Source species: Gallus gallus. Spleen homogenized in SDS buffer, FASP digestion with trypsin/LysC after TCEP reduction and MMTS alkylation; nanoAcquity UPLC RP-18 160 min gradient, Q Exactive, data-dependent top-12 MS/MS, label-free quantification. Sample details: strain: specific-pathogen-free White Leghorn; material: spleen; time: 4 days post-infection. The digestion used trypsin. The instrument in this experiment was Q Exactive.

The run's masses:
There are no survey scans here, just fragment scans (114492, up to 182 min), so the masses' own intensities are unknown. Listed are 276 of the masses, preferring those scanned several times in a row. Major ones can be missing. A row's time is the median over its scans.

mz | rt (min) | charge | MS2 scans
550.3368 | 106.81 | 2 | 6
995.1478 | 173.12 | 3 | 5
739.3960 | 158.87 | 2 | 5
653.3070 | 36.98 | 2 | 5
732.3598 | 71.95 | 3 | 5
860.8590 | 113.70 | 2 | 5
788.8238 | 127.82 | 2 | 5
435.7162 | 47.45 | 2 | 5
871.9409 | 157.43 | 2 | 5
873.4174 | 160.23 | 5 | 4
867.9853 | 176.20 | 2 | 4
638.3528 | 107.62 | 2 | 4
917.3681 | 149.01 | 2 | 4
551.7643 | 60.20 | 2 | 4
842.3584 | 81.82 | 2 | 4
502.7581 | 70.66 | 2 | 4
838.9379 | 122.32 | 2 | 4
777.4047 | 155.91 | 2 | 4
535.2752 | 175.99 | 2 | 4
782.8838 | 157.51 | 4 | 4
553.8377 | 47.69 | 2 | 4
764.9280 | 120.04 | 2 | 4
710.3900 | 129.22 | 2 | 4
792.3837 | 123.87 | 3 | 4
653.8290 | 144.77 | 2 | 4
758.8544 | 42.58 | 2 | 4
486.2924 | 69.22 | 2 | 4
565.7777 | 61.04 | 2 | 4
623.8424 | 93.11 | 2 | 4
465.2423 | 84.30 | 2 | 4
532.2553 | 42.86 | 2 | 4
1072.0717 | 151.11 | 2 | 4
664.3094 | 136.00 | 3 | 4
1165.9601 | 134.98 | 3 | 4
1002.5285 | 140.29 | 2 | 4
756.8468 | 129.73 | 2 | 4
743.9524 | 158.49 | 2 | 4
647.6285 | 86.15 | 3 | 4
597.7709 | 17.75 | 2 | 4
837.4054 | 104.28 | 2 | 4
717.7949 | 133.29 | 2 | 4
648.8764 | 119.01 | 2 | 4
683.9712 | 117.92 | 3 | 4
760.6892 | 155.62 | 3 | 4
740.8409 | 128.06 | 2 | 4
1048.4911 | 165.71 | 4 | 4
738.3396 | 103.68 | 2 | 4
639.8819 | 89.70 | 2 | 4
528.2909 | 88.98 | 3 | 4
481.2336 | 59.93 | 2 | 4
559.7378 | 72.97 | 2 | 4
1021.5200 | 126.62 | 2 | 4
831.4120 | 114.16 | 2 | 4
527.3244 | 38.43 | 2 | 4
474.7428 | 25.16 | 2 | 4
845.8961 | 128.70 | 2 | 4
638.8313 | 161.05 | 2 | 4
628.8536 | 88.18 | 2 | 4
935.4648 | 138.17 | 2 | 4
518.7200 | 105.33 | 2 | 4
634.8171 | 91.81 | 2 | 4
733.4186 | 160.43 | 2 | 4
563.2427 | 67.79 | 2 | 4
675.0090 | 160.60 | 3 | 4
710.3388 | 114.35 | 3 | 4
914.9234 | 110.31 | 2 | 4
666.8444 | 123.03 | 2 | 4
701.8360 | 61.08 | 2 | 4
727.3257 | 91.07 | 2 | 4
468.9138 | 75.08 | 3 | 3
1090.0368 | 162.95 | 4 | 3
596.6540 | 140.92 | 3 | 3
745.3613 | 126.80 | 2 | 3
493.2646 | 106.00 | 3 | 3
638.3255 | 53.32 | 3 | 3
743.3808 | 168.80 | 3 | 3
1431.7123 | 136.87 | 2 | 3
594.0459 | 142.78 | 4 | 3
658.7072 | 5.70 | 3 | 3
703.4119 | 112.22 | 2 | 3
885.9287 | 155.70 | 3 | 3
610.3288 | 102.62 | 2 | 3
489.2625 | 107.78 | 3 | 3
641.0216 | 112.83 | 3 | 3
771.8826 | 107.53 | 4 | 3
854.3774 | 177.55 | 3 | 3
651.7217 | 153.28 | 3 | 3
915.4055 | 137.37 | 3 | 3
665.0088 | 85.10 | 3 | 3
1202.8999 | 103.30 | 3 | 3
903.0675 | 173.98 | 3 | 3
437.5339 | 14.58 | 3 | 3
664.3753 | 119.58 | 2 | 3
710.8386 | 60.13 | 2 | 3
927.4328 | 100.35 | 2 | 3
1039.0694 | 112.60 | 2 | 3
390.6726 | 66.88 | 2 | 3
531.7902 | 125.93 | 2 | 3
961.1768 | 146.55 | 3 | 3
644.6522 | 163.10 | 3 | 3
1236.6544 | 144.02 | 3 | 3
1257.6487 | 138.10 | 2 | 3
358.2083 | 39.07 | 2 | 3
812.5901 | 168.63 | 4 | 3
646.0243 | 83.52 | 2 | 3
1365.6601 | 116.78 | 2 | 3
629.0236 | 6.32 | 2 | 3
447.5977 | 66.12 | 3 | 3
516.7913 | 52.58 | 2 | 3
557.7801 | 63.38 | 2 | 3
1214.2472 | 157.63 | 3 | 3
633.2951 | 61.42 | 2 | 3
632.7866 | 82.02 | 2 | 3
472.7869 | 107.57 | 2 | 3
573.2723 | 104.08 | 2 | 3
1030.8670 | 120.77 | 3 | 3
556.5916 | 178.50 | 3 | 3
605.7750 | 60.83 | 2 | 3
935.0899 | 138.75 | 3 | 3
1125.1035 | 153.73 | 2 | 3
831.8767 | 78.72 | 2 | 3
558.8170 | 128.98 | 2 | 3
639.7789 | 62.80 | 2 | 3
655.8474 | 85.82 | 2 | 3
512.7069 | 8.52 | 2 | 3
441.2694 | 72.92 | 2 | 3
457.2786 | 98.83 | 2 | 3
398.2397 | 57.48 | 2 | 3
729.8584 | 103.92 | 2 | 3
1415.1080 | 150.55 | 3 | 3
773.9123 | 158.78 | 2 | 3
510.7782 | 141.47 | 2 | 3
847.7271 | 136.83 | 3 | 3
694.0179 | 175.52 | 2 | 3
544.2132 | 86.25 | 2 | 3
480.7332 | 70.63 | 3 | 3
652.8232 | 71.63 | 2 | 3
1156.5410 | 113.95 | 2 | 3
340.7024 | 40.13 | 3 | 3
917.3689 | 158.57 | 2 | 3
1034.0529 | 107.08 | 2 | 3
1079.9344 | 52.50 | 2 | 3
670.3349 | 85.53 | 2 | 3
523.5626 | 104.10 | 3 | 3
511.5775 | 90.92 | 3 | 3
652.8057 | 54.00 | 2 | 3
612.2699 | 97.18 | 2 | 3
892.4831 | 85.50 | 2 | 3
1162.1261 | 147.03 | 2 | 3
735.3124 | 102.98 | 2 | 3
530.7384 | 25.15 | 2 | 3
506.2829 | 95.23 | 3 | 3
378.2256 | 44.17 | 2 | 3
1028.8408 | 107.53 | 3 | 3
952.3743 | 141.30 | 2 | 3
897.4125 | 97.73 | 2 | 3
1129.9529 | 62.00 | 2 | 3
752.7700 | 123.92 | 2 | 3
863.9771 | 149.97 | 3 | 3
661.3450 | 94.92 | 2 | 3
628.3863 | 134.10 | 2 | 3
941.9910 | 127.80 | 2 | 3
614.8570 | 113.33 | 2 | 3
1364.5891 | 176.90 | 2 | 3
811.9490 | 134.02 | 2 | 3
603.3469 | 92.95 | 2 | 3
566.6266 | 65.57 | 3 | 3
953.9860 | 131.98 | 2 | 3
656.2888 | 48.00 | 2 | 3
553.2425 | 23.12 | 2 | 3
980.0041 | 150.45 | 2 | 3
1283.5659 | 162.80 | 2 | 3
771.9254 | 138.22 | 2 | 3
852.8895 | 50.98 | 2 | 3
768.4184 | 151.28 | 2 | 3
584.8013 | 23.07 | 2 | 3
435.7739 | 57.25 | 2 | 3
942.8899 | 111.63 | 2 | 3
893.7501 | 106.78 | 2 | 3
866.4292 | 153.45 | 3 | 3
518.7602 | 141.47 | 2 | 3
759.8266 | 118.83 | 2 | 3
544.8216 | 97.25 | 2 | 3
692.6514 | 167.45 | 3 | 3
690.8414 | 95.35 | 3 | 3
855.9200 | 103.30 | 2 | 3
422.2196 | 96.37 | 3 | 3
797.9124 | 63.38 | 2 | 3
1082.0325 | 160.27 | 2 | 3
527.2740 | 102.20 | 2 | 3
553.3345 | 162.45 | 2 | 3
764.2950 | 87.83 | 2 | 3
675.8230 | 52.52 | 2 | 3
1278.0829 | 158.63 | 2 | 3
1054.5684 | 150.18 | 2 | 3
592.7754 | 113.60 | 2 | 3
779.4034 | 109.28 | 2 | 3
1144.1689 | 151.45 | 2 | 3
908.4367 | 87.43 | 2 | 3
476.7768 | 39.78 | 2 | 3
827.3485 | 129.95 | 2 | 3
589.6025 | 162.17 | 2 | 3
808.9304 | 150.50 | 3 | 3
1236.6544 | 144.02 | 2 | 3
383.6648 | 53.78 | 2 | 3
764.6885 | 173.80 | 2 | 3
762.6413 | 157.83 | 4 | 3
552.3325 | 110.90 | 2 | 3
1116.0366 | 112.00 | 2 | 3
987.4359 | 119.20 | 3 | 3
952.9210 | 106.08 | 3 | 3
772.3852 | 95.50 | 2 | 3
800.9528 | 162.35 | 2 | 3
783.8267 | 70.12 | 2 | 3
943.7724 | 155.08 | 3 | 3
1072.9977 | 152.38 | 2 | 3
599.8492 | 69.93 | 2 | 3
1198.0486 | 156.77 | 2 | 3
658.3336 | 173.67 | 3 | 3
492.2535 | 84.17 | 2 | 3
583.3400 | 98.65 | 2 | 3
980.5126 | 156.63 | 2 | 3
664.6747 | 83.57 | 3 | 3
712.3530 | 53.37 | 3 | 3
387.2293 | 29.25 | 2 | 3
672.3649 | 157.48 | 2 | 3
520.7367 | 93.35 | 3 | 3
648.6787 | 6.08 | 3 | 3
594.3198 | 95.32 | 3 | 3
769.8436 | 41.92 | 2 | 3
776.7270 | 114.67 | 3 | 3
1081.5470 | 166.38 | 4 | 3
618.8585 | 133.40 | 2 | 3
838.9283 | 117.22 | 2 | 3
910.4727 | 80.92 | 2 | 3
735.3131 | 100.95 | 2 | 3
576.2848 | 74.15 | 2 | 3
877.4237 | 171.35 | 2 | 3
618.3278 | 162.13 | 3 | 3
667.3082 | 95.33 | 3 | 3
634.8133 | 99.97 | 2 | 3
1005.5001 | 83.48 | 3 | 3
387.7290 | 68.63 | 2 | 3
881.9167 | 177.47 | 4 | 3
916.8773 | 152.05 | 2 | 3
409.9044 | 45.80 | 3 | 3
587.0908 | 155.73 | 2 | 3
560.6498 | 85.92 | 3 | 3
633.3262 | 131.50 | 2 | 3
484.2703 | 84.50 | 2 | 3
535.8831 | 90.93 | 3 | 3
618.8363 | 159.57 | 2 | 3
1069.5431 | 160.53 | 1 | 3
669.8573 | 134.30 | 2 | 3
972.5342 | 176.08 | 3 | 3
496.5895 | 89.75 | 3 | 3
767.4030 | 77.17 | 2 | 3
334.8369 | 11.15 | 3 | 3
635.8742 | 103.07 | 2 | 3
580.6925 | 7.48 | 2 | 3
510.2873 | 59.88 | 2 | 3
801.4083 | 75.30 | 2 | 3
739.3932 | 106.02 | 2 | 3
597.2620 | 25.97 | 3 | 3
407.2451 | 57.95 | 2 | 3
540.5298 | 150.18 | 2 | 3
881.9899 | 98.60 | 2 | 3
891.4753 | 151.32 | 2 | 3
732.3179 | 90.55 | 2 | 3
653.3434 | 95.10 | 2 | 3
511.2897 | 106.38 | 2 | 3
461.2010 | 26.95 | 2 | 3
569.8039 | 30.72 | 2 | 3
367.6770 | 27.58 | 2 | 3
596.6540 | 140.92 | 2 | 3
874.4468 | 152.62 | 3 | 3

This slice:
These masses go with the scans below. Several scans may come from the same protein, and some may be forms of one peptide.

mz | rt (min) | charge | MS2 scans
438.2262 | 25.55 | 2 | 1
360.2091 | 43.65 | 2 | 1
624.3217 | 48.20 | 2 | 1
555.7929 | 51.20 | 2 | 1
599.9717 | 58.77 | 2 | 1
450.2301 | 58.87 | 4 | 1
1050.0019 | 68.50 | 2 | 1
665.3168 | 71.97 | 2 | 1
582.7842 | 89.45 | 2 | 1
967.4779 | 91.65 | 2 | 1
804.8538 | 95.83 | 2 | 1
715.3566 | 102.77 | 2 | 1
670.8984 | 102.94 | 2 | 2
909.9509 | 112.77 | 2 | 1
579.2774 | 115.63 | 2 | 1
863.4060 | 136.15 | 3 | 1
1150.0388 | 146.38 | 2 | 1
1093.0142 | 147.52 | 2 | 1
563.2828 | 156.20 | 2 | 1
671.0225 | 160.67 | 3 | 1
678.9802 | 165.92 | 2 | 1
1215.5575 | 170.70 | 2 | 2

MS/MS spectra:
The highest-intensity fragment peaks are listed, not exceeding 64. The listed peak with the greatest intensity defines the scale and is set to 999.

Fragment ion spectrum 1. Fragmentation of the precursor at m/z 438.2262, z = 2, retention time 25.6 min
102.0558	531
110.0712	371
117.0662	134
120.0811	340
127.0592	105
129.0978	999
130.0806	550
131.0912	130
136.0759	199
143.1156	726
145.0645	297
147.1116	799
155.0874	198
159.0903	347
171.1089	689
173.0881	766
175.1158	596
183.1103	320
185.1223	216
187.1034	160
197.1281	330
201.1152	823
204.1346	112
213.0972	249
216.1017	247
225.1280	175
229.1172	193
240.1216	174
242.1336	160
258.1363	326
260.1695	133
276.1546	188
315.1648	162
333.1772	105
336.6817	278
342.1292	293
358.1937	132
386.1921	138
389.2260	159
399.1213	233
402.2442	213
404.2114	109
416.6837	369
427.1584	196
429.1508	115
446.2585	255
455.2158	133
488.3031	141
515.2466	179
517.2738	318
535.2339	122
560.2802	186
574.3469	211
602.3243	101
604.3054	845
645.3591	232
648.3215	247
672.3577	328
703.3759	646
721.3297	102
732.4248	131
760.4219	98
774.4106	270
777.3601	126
Best match: TELQQEK (prob. 80%) or DGKELEGK (prob. 10%)
More than one peptide fits the precursor and some of the fragments.
Protein: Mis18-binding protein 1 (MIS18BP1, A0A8V0Z4U5), if the peptide is right
Peak labels for the leading candidate:
  102.06 E immonium
  147.11 y(1)
  276.15 y(2)
  404.21 y(3)
  455.22 b(4)-NH3
  515.25 y(4)-NH3
  645.36 y(5)
  774.41 y(6)

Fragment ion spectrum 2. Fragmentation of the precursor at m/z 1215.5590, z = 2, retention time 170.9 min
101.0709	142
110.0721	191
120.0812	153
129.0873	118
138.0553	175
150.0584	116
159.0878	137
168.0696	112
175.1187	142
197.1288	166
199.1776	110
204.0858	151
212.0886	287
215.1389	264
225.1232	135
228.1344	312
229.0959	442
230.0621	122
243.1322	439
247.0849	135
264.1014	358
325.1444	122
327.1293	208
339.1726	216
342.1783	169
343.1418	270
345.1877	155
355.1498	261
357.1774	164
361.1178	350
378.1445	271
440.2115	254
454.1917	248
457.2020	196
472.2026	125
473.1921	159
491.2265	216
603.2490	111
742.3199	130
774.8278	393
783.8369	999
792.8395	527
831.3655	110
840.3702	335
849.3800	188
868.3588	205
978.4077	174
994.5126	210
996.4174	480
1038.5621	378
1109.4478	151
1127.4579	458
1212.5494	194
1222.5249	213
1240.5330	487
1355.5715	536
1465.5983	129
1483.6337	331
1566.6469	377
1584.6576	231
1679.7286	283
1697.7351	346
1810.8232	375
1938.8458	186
Best match: EENLNMHQMLDQTLLELNNM (prob. 99%)
Protein: Tropomyosin alpha-1 chain (TPM1, A0A8V0ZYD0)
Peak labels:
  101.07 Q immonium
  110.07 H immonium
  150.06 y(1)
  197.13 int TL-H2O
  215.14 int TL
  225.12 int LE-H2O
  228.13 int NL
  243.13 int LE
  264.10 y(2)
  342.18 int NLN
  357.18 int ENL
  361.12 y(3)-NH3
  378.14 y(3)
  491.23 y(4)
  603.25 y(5)-NH3
  742.32 b(12)^2
  783.84 b(13)-H2O^2
  792.84 b(13)^2
  840.37 b(14)-H2O^2
  849.38 b(14)^2
  868.36 b(7)
  978.41 b(8)-H2O
  996.42 b(8)
  1109.45 b(9)-H2O
  1127.46 b(9)
  1212.55 a(10)
  1222.52 b(10)-H2O
  1240.53 b(10)
  1355.57 b(11)
  1465.60 b(12)-H2O
  1483.63 b(12)
  1566.65 b(13)-H2O
  1584.66 b(13)
  1679.73 b(14)-H2O
  1697.74 b(14)
  1810.82 b(15)

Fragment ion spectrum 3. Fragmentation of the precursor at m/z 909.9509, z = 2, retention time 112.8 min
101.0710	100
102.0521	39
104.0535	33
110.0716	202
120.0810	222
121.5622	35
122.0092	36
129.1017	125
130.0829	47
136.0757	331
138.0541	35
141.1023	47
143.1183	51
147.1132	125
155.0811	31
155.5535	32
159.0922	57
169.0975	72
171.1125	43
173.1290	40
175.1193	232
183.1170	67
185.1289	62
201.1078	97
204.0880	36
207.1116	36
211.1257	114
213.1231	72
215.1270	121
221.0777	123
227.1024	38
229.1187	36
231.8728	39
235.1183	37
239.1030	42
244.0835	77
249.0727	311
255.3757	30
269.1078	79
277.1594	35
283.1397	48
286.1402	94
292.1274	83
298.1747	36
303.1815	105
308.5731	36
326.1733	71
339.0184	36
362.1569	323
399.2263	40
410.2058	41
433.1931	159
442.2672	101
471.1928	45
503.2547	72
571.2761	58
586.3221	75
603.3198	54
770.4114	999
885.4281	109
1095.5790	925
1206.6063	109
Best match: C[Methylthio]VLAYQPLDPAVAEQR (prob. 99%)
Protein: Interferon regulatory factor 3 (IRF3, Q90643)
Peak labels:
  101.07 Q immonium
  122.01 a(1)
  136.08 Y immonium
  141.10 int PA-CO
  143.12 int AV-CO
  169.10 int PA
  171.11 int AV
  175.12 y(1)
  185.13 int LA
  221.08 a(2)
  229.12 int LD
  249.07 b(2)
  292.13 int YQ
  303.18 y(2)
  326.17 int PLD
  362.16 b(3)
  433.19 b(4)
  503.25 y(4)
  603.32 y(11)-H2O^2
  770.41 y(7)
  1095.58 y(10)
  1206.61 y(11)-NH3

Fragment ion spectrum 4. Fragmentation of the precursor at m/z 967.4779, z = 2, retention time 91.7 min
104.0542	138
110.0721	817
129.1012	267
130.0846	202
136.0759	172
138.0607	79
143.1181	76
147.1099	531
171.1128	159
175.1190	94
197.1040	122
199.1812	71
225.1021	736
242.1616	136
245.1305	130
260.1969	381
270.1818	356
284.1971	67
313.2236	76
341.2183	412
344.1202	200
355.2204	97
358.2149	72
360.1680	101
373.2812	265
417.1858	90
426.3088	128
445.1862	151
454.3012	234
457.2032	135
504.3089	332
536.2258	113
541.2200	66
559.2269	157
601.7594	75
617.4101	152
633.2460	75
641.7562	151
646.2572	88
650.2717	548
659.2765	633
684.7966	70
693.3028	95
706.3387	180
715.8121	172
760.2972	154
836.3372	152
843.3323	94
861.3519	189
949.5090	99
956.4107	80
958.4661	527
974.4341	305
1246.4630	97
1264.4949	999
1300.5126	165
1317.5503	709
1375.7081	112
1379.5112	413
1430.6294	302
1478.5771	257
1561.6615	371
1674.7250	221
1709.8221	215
Best match: HSGYNSNTLNNDIMLIK (prob. 99%)
Protein: trypsin (LOC768817, A0A8V1A2H3)
Peak labels:
  104.05 M immonium
  110.07 H immonium
  129.10 y(1)-H2O
  130.08 y(1)-NH3
  136.08 Y immonium
  147.11 y(1)
  197.10 a(2)
  225.10 b(2)
  245.13 int IM
  260.20 y(2)
  344.12 int NND
  358.21 int IML
  373.28 y(3)
  417.19 a(4)
  445.19 b(4)
  457.20 int LNND
  536.23 b(10)-NH3^2
  541.22 b(5)-H2O
  559.23 b(5)
  601.76 b(11)^2
  617.41 y(5)
  646.26 b(6)
  650.27 b(12)-H2O^2
  659.28 b(12)^2
  715.81 b(13)^2
  760.30 b(7)
  843.33 b(8)-H2O
  861.35 b(8)
  956.41 b(9)-H2O
  958.47 p-H2O^2
  974.43 b(9)
  1300.51 b(12)-NH3
  1317.55 b(12)
  1375.71 y(12)
  1430.63 b(13)
  1561.66 b(14)
  1674.73 b(15)
  1709.82 y(15)

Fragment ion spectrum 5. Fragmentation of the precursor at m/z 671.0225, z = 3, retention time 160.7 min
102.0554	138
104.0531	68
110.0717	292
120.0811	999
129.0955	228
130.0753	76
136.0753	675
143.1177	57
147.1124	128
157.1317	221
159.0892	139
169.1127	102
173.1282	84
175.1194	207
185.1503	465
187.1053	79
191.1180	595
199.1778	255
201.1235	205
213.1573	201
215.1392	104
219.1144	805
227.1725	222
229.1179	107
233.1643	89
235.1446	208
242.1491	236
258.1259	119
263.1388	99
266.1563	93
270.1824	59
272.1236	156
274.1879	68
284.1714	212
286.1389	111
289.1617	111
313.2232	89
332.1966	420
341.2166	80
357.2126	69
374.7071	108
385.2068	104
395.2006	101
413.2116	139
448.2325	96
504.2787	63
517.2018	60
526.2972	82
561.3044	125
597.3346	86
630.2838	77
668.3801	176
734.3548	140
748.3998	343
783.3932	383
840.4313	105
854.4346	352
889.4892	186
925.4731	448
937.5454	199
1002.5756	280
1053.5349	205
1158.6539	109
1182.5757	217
Best match: AFILVGDLEQAADAAIEHK (prob. 99%)
Protein: Vacuolar protein sorting-associated protein 16 homolog (VPS16, A0A8V0XR33)
Peak labels:
  102.06 E immonium
  110.07 H immonium
  120.08 F immonium
  147.11 y(1)
  191.12 a(2)
  201.12 int DL-CO
  213.16 int LV
  219.11 b(2)
  229.12 int DL
  270.18 int LVG
  272.12 int VGD
  284.17 y(2)
  286.14 int GDL
  332.20 b(3)
  385.21 int LVGD
  395.20 y(3)-H2O
  413.21 y(3)
  526.30 y(4)
  597.33 y(5)
  734.35 y(14)^2
  783.39 y(7)
  840.43 y(16)^2
  854.43 y(8)
  925.47 y(9)
  1053.53 y(10)
  1182.58 y(11)

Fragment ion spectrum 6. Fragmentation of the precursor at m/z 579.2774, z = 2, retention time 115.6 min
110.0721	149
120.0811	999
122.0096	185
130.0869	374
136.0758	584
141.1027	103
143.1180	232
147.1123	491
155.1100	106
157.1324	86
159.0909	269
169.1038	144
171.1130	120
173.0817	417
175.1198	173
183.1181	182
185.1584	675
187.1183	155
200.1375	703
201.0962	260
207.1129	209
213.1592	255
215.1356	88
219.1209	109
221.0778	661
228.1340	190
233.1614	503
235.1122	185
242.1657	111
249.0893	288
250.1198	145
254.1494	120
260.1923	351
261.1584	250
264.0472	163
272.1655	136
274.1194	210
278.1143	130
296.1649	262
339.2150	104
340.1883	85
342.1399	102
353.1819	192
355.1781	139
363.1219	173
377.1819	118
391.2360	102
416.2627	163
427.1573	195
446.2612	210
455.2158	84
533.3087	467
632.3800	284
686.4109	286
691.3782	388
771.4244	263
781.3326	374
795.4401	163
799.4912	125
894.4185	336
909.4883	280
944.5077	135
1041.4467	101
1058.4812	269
Best match: VC[Methylthio]NYVSWIK (prob. 99%)
Protein: trypsin (LOC768817, A0A8V1A2H3)
Peak labels:
  130.09 y(1)-NH3
  136.08 Y immonium
  147.11 y(1)
  159.09 W immonium
  221.08 a(2)
  260.19 y(2)
  363.12 b(3)
  377.18 int NYV
  533.31 y(4)
  632.38 y(5)
  795.44 y(6)
  909.49 y(7)
  1041.45 y(8)-NH3
  1058.48 y(8)

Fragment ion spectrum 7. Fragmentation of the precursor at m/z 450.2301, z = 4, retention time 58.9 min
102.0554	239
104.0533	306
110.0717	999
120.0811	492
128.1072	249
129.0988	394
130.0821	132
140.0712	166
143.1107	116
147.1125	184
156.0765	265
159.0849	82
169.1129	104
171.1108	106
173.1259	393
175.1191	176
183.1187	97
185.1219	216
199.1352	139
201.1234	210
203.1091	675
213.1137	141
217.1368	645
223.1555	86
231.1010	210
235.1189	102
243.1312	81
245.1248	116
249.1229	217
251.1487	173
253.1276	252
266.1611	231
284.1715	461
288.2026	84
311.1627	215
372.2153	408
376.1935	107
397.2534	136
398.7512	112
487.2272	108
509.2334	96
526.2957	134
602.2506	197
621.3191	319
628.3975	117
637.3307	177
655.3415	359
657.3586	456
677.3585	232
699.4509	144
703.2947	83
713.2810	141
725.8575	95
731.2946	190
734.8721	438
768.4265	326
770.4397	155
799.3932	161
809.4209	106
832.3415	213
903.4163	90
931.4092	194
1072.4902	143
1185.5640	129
Best match: VTEDSRDQVLEELHK (prob. 99%)
Protein: Tropomyosin alpha-1 chain (TPM1, A0A8V0ZYD0)
Peak labels:
  102.06 E immonium
  110.07 H immonium
  147.11 y(1)
  173.13 a(2)
  201.12 b(2)
  266.16 y(2)-H2O
  284.17 y(2)
  397.25 y(3)
  487.23 int SRDQ
  509.23 int EELH
  526.30 y(4)
  637.33 y(5)-H2O
  655.34 y(5)
  677.36 y(11)^2
  734.87 y(12)^2
  768.43 y(6)
  799.39 y(13)^2
  903.42 a(8)
  931.41 b(8)

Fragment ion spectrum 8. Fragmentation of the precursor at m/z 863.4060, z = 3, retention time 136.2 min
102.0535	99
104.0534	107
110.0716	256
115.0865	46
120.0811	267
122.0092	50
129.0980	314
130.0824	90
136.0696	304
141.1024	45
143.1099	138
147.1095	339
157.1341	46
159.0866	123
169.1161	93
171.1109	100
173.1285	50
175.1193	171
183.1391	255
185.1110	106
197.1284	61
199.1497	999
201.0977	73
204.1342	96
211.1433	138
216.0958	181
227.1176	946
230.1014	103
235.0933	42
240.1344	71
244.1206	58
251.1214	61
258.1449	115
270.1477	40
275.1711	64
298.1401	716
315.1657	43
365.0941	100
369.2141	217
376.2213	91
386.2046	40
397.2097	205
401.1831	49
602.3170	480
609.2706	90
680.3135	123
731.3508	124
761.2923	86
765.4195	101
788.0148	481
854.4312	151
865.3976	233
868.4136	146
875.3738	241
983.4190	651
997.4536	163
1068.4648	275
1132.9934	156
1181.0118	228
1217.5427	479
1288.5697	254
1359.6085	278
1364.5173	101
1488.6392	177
Best match: LLPEAVSQC[Methylthio]IEAAGYEHEPETQK (prob. 98%)
Protein: Vacuolar protein sorting-associated protein 16 homolog (VPS16, A0A8V0XR33)
Peak labels:
  102.05 E immonium
  110.07 H immonium
  258.14 y(2)-NH3
  275.17 y(2)
  298.14 int PEA
  315.17 int VSQ
  365.09 int SQC[Methylthio]
  376.22 y(3)
  386.20 int AVSQ
  397.21 int PEAV
  602.32 y(5)
  609.27 y(10)^2
  680.31 y(12)^2
  731.35 y(6)
  788.01 y(21)^3
  868.41 y(7)
  983.42 y(17)^2
  997.45 y(8)
  1068.46 y(19)^2
  1132.99 y(20)^2
  1217.54 y(10)
  1288.57 y(11)
  1359.61 y(12)
  1488.64 y(13)

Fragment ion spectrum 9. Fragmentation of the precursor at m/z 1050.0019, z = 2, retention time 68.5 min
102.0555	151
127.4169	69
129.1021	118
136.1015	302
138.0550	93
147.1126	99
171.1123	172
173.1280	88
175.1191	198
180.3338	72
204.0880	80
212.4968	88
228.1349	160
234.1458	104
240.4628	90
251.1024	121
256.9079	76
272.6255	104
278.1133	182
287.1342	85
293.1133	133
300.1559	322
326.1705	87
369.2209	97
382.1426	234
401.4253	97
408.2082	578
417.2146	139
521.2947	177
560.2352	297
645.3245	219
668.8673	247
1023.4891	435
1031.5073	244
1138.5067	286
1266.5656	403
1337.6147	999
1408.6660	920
Best match: LGEYNLAAQDGSEQTISSSK picked at isotope +1 (prob. 99%)
Protein: trypsin (LOC768817, A0A8V1A2H3)
Peak labels:
  102.06 E immonium
  129.10 y(1)-H2O
  147.11 y(1)
  171.11 b(2)
  228.13 int NL
  234.15 y(2)
  278.11 int YN
  293.11 int EY
  300.16 b(3)
  408.21 y(4)
  521.29 y(5)
  560.24 b(5)-NH3
  1023.49 y(10)
  1138.51 y(11)
  1266.57 y(12)
  1337.61 y(13)
  1408.67 y(14)

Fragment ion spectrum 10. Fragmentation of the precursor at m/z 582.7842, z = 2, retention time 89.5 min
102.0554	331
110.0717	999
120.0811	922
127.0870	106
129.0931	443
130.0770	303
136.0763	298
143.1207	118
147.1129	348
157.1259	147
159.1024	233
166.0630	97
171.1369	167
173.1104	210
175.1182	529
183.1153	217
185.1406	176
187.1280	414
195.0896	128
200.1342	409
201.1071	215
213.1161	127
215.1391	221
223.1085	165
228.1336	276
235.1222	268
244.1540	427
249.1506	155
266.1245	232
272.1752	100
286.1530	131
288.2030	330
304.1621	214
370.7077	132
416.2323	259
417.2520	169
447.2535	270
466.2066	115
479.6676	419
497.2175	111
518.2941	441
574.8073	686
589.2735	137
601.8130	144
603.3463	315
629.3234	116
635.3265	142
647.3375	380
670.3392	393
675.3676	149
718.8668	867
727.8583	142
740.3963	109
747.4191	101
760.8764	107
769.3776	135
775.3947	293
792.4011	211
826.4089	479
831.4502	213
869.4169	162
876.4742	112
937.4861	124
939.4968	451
Best match: unidentified

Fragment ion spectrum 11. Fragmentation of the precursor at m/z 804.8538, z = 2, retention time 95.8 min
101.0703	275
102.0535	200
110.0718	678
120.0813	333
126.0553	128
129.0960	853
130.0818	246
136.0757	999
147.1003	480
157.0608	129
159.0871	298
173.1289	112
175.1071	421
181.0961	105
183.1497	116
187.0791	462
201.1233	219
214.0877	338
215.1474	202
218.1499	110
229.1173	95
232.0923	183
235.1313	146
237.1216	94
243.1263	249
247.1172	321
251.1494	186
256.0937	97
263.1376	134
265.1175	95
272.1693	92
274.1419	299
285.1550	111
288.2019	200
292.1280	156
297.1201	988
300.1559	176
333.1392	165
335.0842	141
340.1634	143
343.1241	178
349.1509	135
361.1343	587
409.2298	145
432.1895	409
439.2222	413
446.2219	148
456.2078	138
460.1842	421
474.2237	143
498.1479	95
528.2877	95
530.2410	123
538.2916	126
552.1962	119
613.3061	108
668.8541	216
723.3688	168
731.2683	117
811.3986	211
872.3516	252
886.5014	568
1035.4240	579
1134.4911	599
Best match: SSGEIVYC[Methylthio]GQVYEK picked at isotope +1 (prob. 90%)
Protein: 60S ribosomal protein L18a (RPL18A, F1NPD3)
Peak labels:
  101.07 Q immonium
  102.05 E immonium
  136.08 Y immonium
  157.06 b(2)-H2O
  232.09 b(3)
  285.16 int GQV
  300.16 int GEI
  333.14 a(4)
  335.08 int C[Methylthio]GQ
  343.12 b(4)-H2O
  361.13 b(4)
  439.22 y(3)
  446.22 a(5)
  456.21 b(5)-H2O
  474.22 b(5)
  498.15 int YC[Methylthio]GQ
  538.29 y(4)
  723.37 y(6)
  872.35 y(7)
  1035.42 y(8)
  1134.49 y(9)

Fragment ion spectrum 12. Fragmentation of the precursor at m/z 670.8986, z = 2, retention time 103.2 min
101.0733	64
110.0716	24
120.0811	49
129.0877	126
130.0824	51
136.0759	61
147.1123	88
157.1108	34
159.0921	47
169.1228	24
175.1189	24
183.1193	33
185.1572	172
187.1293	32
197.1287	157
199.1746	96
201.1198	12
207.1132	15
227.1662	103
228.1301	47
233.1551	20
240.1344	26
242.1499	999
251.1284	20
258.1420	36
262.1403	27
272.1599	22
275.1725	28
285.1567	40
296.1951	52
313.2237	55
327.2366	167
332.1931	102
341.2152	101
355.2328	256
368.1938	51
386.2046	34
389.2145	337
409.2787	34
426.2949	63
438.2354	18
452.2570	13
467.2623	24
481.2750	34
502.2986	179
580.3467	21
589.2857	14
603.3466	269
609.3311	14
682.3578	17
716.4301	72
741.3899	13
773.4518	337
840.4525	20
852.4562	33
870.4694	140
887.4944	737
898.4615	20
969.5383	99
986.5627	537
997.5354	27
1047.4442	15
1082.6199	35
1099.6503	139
Best match: LQLNRSQRGLR (prob. 45%)
Protein: Coiled-coil and C2 domain-containing protein 1B (A0A8V0XFM8), if the peptide is right
Peak labels:
  175.12 y(1)
  242.15 b(2)
  327.24 a(3)
  355.23 b(3)
  452.26 b(4)-NH3
  716.43 y(6)
  840.45 b(7)
  969.54 y(8)-NH3
  986.56 y(8)
  1082.62 y(9)-NH3
  1099.65 y(9)

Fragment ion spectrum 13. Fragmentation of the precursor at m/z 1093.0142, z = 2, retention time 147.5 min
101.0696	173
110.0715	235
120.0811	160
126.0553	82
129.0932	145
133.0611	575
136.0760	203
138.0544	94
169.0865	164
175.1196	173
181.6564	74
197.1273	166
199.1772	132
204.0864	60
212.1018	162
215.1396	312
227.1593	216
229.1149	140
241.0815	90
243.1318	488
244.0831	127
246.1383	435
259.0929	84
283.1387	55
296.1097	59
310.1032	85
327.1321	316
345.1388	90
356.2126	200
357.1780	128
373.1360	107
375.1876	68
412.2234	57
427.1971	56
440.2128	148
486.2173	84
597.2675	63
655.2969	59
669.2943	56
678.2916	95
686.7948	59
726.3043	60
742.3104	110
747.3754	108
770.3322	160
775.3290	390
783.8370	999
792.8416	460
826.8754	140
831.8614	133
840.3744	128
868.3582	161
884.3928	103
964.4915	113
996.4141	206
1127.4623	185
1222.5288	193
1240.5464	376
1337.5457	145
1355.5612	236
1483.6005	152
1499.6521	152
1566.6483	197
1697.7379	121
Relative to scan 2, the neutral mass is about 245.09 Da lighter. Shared peaks include scan 2's b(7), b(8), b(9), b(10), b(11), b(12)^2, b(13)^2 and b(14).
Best match: EENLNMHQMLDQTLLELN (prob. 99%)
Protein: Tropomyosin alpha-1 chain (TPM1, A0A8V0ZYD0)
Peak labels:
  101.07 Q immonium
  110.07 H immonium
  133.06 y(1)
  197.13 int TL-H2O
  215.14 int TL
  229.11 y(2)-NH3
  241.08 b(2)-H2O
  243.13 int LE
  259.09 b(2)
  345.14 a(3)
  357.18 y(3)-H2O
  373.14 b(3)
  375.19 y(3)
  486.22 b(4)
  669.29 b(11)-H2O^2
  678.29 b(11)^2
  742.31 b(12)^2
  783.84 b(13)-H2O^2
  792.84 b(13)^2
  840.37 b(14)-H2O^2
  868.36 b(7)
  996.41 b(8)
  1127.46 b(9)
  1222.53 b(10)-H2O
  1240.55 b(10)
  1337.55 b(11)-H2O
  1355.56 b(11)
  1566.65 b(13)-H2O
  1697.74 b(14)

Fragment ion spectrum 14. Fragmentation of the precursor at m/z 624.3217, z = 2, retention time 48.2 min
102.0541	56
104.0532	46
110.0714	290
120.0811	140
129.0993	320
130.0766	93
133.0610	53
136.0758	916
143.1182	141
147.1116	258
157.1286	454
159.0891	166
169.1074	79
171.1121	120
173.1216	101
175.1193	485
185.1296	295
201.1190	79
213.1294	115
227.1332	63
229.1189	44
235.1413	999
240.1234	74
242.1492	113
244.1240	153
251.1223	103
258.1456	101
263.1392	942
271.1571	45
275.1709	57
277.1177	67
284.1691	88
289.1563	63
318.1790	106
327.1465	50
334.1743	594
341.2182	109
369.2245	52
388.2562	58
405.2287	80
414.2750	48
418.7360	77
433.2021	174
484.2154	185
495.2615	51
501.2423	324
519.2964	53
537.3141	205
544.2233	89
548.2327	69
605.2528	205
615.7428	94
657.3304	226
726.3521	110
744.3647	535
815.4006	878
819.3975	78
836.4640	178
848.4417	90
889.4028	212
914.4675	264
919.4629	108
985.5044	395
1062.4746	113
Best match: VYAVASGVPNDR (prob. 99%)
Protein: Interferon regulatory factor 3 (IRF3, Q90643)
Peak labels:
  136.08 Y immonium
  143.12 int AV-CO
  171.11 int AV
  175.12 y(1)
  235.14 a(2)
  242.15 int AVA
  258.15 int VAS
  263.14 b(2)
  334.17 b(3)
  484.22 y(4)-NH3
  501.24 y(4)
  657.33 y(6)
  726.35 y(7)-H2O
  744.36 y(7)
  815.40 y(8)
  914.47 y(9)
  985.50 y(10)

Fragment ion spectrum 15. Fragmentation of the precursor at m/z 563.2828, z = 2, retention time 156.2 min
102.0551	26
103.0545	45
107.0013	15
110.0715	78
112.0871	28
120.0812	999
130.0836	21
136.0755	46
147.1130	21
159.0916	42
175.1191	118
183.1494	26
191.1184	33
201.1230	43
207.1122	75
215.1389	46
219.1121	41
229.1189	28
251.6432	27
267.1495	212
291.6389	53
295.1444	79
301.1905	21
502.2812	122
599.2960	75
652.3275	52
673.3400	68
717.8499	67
Best match: no peptide assigned

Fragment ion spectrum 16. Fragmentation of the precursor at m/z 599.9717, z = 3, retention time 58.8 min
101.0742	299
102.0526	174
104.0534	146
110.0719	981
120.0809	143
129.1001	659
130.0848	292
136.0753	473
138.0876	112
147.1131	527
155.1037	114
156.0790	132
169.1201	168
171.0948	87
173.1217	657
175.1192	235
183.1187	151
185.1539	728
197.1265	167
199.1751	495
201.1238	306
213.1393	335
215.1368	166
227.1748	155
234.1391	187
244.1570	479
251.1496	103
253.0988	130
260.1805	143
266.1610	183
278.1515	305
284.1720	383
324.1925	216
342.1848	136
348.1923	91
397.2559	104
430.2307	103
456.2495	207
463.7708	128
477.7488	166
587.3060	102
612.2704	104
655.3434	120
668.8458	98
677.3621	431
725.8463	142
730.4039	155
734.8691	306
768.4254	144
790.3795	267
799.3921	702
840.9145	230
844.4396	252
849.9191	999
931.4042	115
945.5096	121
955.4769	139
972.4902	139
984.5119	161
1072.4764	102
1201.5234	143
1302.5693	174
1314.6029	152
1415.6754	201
Same neutral mass as scan 7, at another charge and at about the same time. The peaks in common include that scan's y(1), y(2), y(3), y(5), y(6), y(11)^2, y(12)^2 and y(13)^2.
Best match: VTEDSRDQVLEELHK (prob. 99%)
Protein: Tropomyosin alpha-1 chain (TPM1, A0A8V0ZYD0)
Peak labels:
  110.07 H immonium
  130.08 y(1)-NH3
  147.11 y(1)
  201.12 b(2)
  266.16 y(2)-H2O
  284.17 y(2)
  397.26 y(3)
  655.34 y(5)
  668.85 y(11)-NH3^2
  677.36 y(11)^2
  734.87 y(12)^2
  768.43 y(6)
  799.39 y(13)^2
  840.91 y(14)-H2O^2
  849.92 y(14)^2
  931.40 b(8)

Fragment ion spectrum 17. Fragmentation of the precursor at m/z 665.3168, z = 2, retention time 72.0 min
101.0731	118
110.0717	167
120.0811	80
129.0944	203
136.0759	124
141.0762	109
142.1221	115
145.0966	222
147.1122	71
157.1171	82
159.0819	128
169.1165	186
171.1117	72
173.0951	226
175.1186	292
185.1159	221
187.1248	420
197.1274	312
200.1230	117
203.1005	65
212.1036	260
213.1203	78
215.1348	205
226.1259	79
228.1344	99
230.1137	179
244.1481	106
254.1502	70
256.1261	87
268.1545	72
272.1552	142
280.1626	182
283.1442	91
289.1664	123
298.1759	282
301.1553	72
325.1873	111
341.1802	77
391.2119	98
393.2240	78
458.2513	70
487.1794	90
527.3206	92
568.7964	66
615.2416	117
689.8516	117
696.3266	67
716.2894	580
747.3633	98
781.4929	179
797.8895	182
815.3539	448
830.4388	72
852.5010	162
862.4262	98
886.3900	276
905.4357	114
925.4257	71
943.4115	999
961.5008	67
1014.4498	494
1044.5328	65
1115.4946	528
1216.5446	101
Best match: LTTAGAVTQC[Methylthio]YR (prob. 99%)
Protein: 60S ribosomal protein L18a (RPL18A, F1NPD3)
Peak labels:
  136.08 Y immonium
  171.11 int AV
  175.12 y(1)
  197.13 b(2)-H2O
  203.10 int TT
  212.10 int TQ-H2O
  228.13 int GAV
  230.11 int TQ
  298.18 b(3)-H2O
  487.18 y(3)
  615.24 y(4)
  716.29 y(5)
  815.35 y(6)
  886.39 y(7)
  943.41 y(8)
  1014.45 y(9)
  1115.49 y(10)
  1216.54 y(11)

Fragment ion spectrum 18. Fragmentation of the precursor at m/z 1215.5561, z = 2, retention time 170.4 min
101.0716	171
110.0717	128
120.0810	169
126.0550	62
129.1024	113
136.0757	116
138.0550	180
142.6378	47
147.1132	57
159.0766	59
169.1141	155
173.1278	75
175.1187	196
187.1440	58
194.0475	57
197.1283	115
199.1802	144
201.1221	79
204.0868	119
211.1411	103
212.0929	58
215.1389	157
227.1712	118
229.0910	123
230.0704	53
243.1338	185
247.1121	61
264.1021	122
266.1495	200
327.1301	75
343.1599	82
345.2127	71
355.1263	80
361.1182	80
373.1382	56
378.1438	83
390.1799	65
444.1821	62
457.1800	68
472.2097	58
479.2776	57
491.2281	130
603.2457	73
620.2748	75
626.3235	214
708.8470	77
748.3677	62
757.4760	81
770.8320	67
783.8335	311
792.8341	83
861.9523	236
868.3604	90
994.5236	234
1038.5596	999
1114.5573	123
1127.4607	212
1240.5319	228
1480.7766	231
Same precursor as scan 2. Recurring here: that scan's b(7), b(9), b(10), b(13)^2, y(2), y(3) and y(4).
Best match: EENLNMHQMLDQTLLELNNM (prob. 90%)
Protein: Tropomyosin alpha-1 chain (TPM1, A0A8V0ZYD0)
Peak labels:
  101.07 Q immonium
  110.07 H immonium
  264.10 y(2)
  355.13 b(3)-H2O
  361.12 y(3)-NH3
  373.14 b(3)
  378.14 y(3)
  491.23 y(4)
  603.25 y(5)-NH3
  620.27 y(5)
  783.83 b(13)-H2O^2
  792.83 b(13)^2
  868.36 b(7)
  1127.46 b(9)
  1240.53 b(10)

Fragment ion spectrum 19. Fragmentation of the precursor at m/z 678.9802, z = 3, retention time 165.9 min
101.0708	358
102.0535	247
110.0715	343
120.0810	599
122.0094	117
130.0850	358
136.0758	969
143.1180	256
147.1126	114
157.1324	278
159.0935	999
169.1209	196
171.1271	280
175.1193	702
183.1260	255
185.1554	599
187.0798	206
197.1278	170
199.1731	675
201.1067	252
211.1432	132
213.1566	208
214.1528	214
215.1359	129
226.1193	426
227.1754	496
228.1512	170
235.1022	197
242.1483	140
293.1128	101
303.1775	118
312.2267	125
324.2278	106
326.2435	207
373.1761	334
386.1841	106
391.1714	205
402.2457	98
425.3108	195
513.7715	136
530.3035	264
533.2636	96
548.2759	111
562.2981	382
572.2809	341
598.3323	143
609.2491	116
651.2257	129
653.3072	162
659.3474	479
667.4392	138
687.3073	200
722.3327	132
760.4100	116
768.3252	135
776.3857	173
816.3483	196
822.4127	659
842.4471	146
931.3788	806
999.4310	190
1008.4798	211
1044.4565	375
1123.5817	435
Best match: LVPQFC[Methylthio]EYWYEQVQR picked at isotope +1 (prob. 99%)
Protein: Interferon regulatory factor 3 (IRF3, Q90643)
Peak labels:
  101.07 Q immonium
  102.05 E immonium
  120.08 F immonium
  136.08 Y immonium
  159.09 W immonium
  175.12 y(1)
  213.16 b(2)
  303.18 y(2)
  402.25 y(3)
  530.30 y(4)
  651.23 int PQFC[Methylthio]E
  659.35 y(5)
  822.41 y(6)
  1008.48 y(7)

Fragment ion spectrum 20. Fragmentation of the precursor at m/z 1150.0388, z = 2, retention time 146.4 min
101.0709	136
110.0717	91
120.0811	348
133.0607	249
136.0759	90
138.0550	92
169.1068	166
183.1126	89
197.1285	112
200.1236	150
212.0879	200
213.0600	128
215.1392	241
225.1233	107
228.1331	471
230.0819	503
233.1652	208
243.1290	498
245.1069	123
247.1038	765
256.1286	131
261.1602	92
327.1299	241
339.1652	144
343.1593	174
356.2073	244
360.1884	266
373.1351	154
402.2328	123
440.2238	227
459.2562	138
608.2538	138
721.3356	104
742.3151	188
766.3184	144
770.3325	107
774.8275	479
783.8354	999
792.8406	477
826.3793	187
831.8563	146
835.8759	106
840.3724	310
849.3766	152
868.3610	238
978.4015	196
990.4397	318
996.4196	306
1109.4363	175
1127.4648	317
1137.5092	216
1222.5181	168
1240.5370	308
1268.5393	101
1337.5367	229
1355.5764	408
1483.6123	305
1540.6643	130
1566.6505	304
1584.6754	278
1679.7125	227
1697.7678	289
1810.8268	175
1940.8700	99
Compared with scan 13, this peptide measures about 114.05 Da heavier. Shared peaks include that scan's b(8), b(9), b(10), b(11), b(12)^2, b(13)^2, b(14) and y(1).
Best match: EENLNMHQMLDQTLLELNN (prob. 99%)
Protein: Tropomyosin alpha-1 chain (TPM1, A0A8V0ZYD0)
Peak labels:
  101.07 Q immonium
  110.07 H immonium
  133.06 y(1)
  197.13 int TL-H2O
  215.14 int TL
  228.13 int NL
  247.10 y(2)
  343.16 y(3)-NH3
  360.19 y(3)
  373.14 b(3)
  742.32 b(12)^2
  783.84 b(13)-H2O^2
  792.84 b(13)^2
  840.37 b(14)-H2O^2
  849.38 b(14)^2
  868.36 b(7)
  978.40 b(8)-H2O
  996.42 b(8)
  1109.44 b(9)-H2O
  1127.46 b(9)
  1222.52 b(10)-H2O
  1240.54 b(10)
  1337.54 b(11)-H2O
  1355.58 b(11)
  1483.61 b(12)
  1566.65 b(13)-H2O
  1584.68 b(13)
  1697.77 b(14)
  1810.83 b(15)

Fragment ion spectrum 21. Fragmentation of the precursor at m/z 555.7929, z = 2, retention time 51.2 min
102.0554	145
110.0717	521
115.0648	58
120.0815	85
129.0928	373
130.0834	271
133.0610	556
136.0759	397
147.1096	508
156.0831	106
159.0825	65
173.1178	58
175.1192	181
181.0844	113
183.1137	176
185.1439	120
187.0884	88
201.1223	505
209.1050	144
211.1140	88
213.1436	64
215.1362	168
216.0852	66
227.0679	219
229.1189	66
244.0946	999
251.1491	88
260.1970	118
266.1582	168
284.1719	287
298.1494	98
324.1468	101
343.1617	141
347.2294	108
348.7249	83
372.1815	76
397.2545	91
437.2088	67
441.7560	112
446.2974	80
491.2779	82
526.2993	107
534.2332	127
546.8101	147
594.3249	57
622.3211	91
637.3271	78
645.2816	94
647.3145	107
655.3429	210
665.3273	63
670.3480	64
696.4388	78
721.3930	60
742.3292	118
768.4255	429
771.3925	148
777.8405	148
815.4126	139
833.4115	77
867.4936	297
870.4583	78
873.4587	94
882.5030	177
Compared with scan 7, the neutral mass is about 687.32 Da lighter. Shared peaks include scan 7's y(2), y(3), y(4), y(5) and y(6). Moved by the same mass: scan 7's b(8) to 244.09 (b(2) here).
Best match: DQVLEELHK (prob. 99%)
Protein: Tropomyosin alpha-1 chain (TPM1, A0A8V0ZYD0)
Peak labels:
  102.06 E immonium
  110.07 H immonium
  227.07 b(2)-NH3
  244.09 b(2)
  284.17 y(2)
  343.16 b(3)
  397.25 y(3)
  526.30 y(4)
  637.33 y(5)-H2O
  655.34 y(5)
  768.43 y(6)
  867.49 y(7)
Probably mixed in: EVGEHLVSIK/2 at m/z 555.81, with b(2) 229.12, y(2) 260.20, y(3) 347.23, y(4) 446.30, b(6) 665.33, y(6) 696.44, y(8) 882.50

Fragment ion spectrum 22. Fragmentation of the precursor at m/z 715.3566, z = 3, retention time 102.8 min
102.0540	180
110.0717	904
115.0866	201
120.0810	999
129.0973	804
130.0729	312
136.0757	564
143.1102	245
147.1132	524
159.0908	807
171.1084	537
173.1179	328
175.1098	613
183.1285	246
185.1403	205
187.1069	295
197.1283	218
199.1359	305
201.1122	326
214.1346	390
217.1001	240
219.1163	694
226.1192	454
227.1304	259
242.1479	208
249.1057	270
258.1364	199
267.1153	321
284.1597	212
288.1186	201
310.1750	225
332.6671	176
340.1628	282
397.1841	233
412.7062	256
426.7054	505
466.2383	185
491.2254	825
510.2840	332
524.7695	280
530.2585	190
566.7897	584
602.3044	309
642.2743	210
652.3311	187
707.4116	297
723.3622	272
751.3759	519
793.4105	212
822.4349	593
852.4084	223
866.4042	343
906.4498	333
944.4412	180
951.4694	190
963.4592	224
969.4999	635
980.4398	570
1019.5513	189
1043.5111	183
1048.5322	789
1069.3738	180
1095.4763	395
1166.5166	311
Best match: TSHEFLHEIPEASQEIFK picked at isotope +2 (prob. 80%)
Protein: Vacuolar protein sorting-associated protein 16 homolog (VPS16, A0A8V0XR33), if the peptide is right
Peak labels:
  102.05 E immonium
  110.07 H immonium
  120.08 F immonium
  147.11 y(1)
  288.12 int EAS
  426.71 b(7)^2
  491.23 b(8)^2
  524.77 y(9)^2
  642.27 int PEASQE
  822.43 y(7)
  852.41 b(7)
  951.47 y(8)
  1048.53 y(9)

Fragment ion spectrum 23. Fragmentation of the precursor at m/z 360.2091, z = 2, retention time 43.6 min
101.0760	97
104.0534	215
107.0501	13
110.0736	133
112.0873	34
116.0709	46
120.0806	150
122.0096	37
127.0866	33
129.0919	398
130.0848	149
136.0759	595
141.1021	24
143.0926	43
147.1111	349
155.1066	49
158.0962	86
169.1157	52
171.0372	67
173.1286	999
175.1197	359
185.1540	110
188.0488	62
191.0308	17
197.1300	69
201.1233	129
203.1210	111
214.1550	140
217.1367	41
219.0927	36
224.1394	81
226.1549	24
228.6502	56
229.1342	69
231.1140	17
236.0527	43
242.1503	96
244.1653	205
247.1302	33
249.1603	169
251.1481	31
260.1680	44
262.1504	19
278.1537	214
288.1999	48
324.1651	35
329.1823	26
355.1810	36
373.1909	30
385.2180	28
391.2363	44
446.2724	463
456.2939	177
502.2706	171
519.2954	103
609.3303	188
Best match: AVASFPK (prob. 35%)
Protein: Mis18-binding protein 1 (MIS18BP1, A0A8V0Z4U5), if the peptide is right
Peak labels:
  120.08 F immonium
  130.08 y(1)-NH3
  147.11 y(1)
  214.16 a(3)
  224.14 b(3)-H2O
  226.15 y(2)-H2O
  242.15 b(3)
  244.17 y(2)
  329.18 b(4)
  391.24 y(3)

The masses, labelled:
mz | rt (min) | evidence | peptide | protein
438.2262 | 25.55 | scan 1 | TELQQEK (uncertain) | MIS18BP1, if the peptide is right
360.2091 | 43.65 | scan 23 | AVASFPK (only a guess) | MIS18BP1, if the peptide is right
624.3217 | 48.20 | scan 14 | VYAVASGVPNDR | IRF3
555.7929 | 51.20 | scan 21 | DQVLEELHK | TPM1
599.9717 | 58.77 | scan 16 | VTEDSRDQVLEELHK | TPM1
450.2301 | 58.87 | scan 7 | VTEDSRDQVLEELHK | TPM1
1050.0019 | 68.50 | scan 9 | LGEYNLAAQDGSEQTISSSK picked at isotope +1 | trypsin (A0A8V1A2H3)
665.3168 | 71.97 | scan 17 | LTTAGAVTQC[Methylthio]YR | RPL18A
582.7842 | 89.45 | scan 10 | not assigned | -
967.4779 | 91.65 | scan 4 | HSGYNSNTLNNDIMLIK | trypsin (A0A8V1A2H3)
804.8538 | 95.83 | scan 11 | SSGEIVYC[Methylthio]GQVYEK picked at isotope +1 | RPL18A
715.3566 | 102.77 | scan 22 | TSHEFLHEIPEASQEIFK picked at isotope +2 (uncertain) | VPS16, if the peptide is right
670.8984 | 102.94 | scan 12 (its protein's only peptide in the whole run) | LQLNRSQRGLR (only a guess) | Coiled-coil and C2 domain-containing protein 1B (A0A8V0XFM8), if the peptide is right (rests on one peptide)
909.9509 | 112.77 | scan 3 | C[Methylthio]VLAYQPLDPAVAEQR | IRF3
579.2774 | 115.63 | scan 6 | VC[Methylthio]NYVSWIK | trypsin (A0A8V1A2H3)
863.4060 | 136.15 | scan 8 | LLPEAVSQC[Methylthio]IEAAGYEHEPETQK | VPS16
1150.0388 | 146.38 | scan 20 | EENLNMHQMLDQTLLELNN | TPM1
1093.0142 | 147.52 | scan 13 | EENLNMHQMLDQTLLELN | TPM1
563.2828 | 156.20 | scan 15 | not assigned | -
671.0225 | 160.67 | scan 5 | AFILVGDLEQAADAAIEHK | VPS16
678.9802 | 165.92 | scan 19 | LVPQFC[Methylthio]EYWYEQVQR picked at isotope +1 | IRF3
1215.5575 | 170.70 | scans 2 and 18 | EENLNMHQMLDQTLLELNNM | TPM1

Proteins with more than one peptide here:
- Scans 2, 7, 13, 16, 18, 20 and 21: 5 peptides of Tropomyosin alpha-1 chain (TPM1, A0A8V0ZYD0). These scans cover residues 52-66 and 307-326 of its 326 residues.
- Scans 3, 14 and 19: 3 peptides of Interferon regulatory factor 3 (IRF3, Q90643). These scans cover residues 111-122, 307-322 and 444-458 of its 491 residues.
- Scans 4, 6 and 9: 3 peptides of trypsin (LOC768817, A0A8V1A2H3). These scans cover residues 75-94, 98-114 and 234-242 of its 248 residues.
- Scans 5 and 8: 2 peptides of Vacuolar protein sorting-associated protein 16 homolog (VPS16, A0A8V0XR33). These scans cover residues 394-416 and 805-823 of its 857 residues. Scan 22 may belong here too.
- Scans 11 and 17: 2 peptides of 60S ribosomal protein L18a (RPL18A, F1NPD3). These scans cover residues 28-41 and 71-82 of its 147 residues.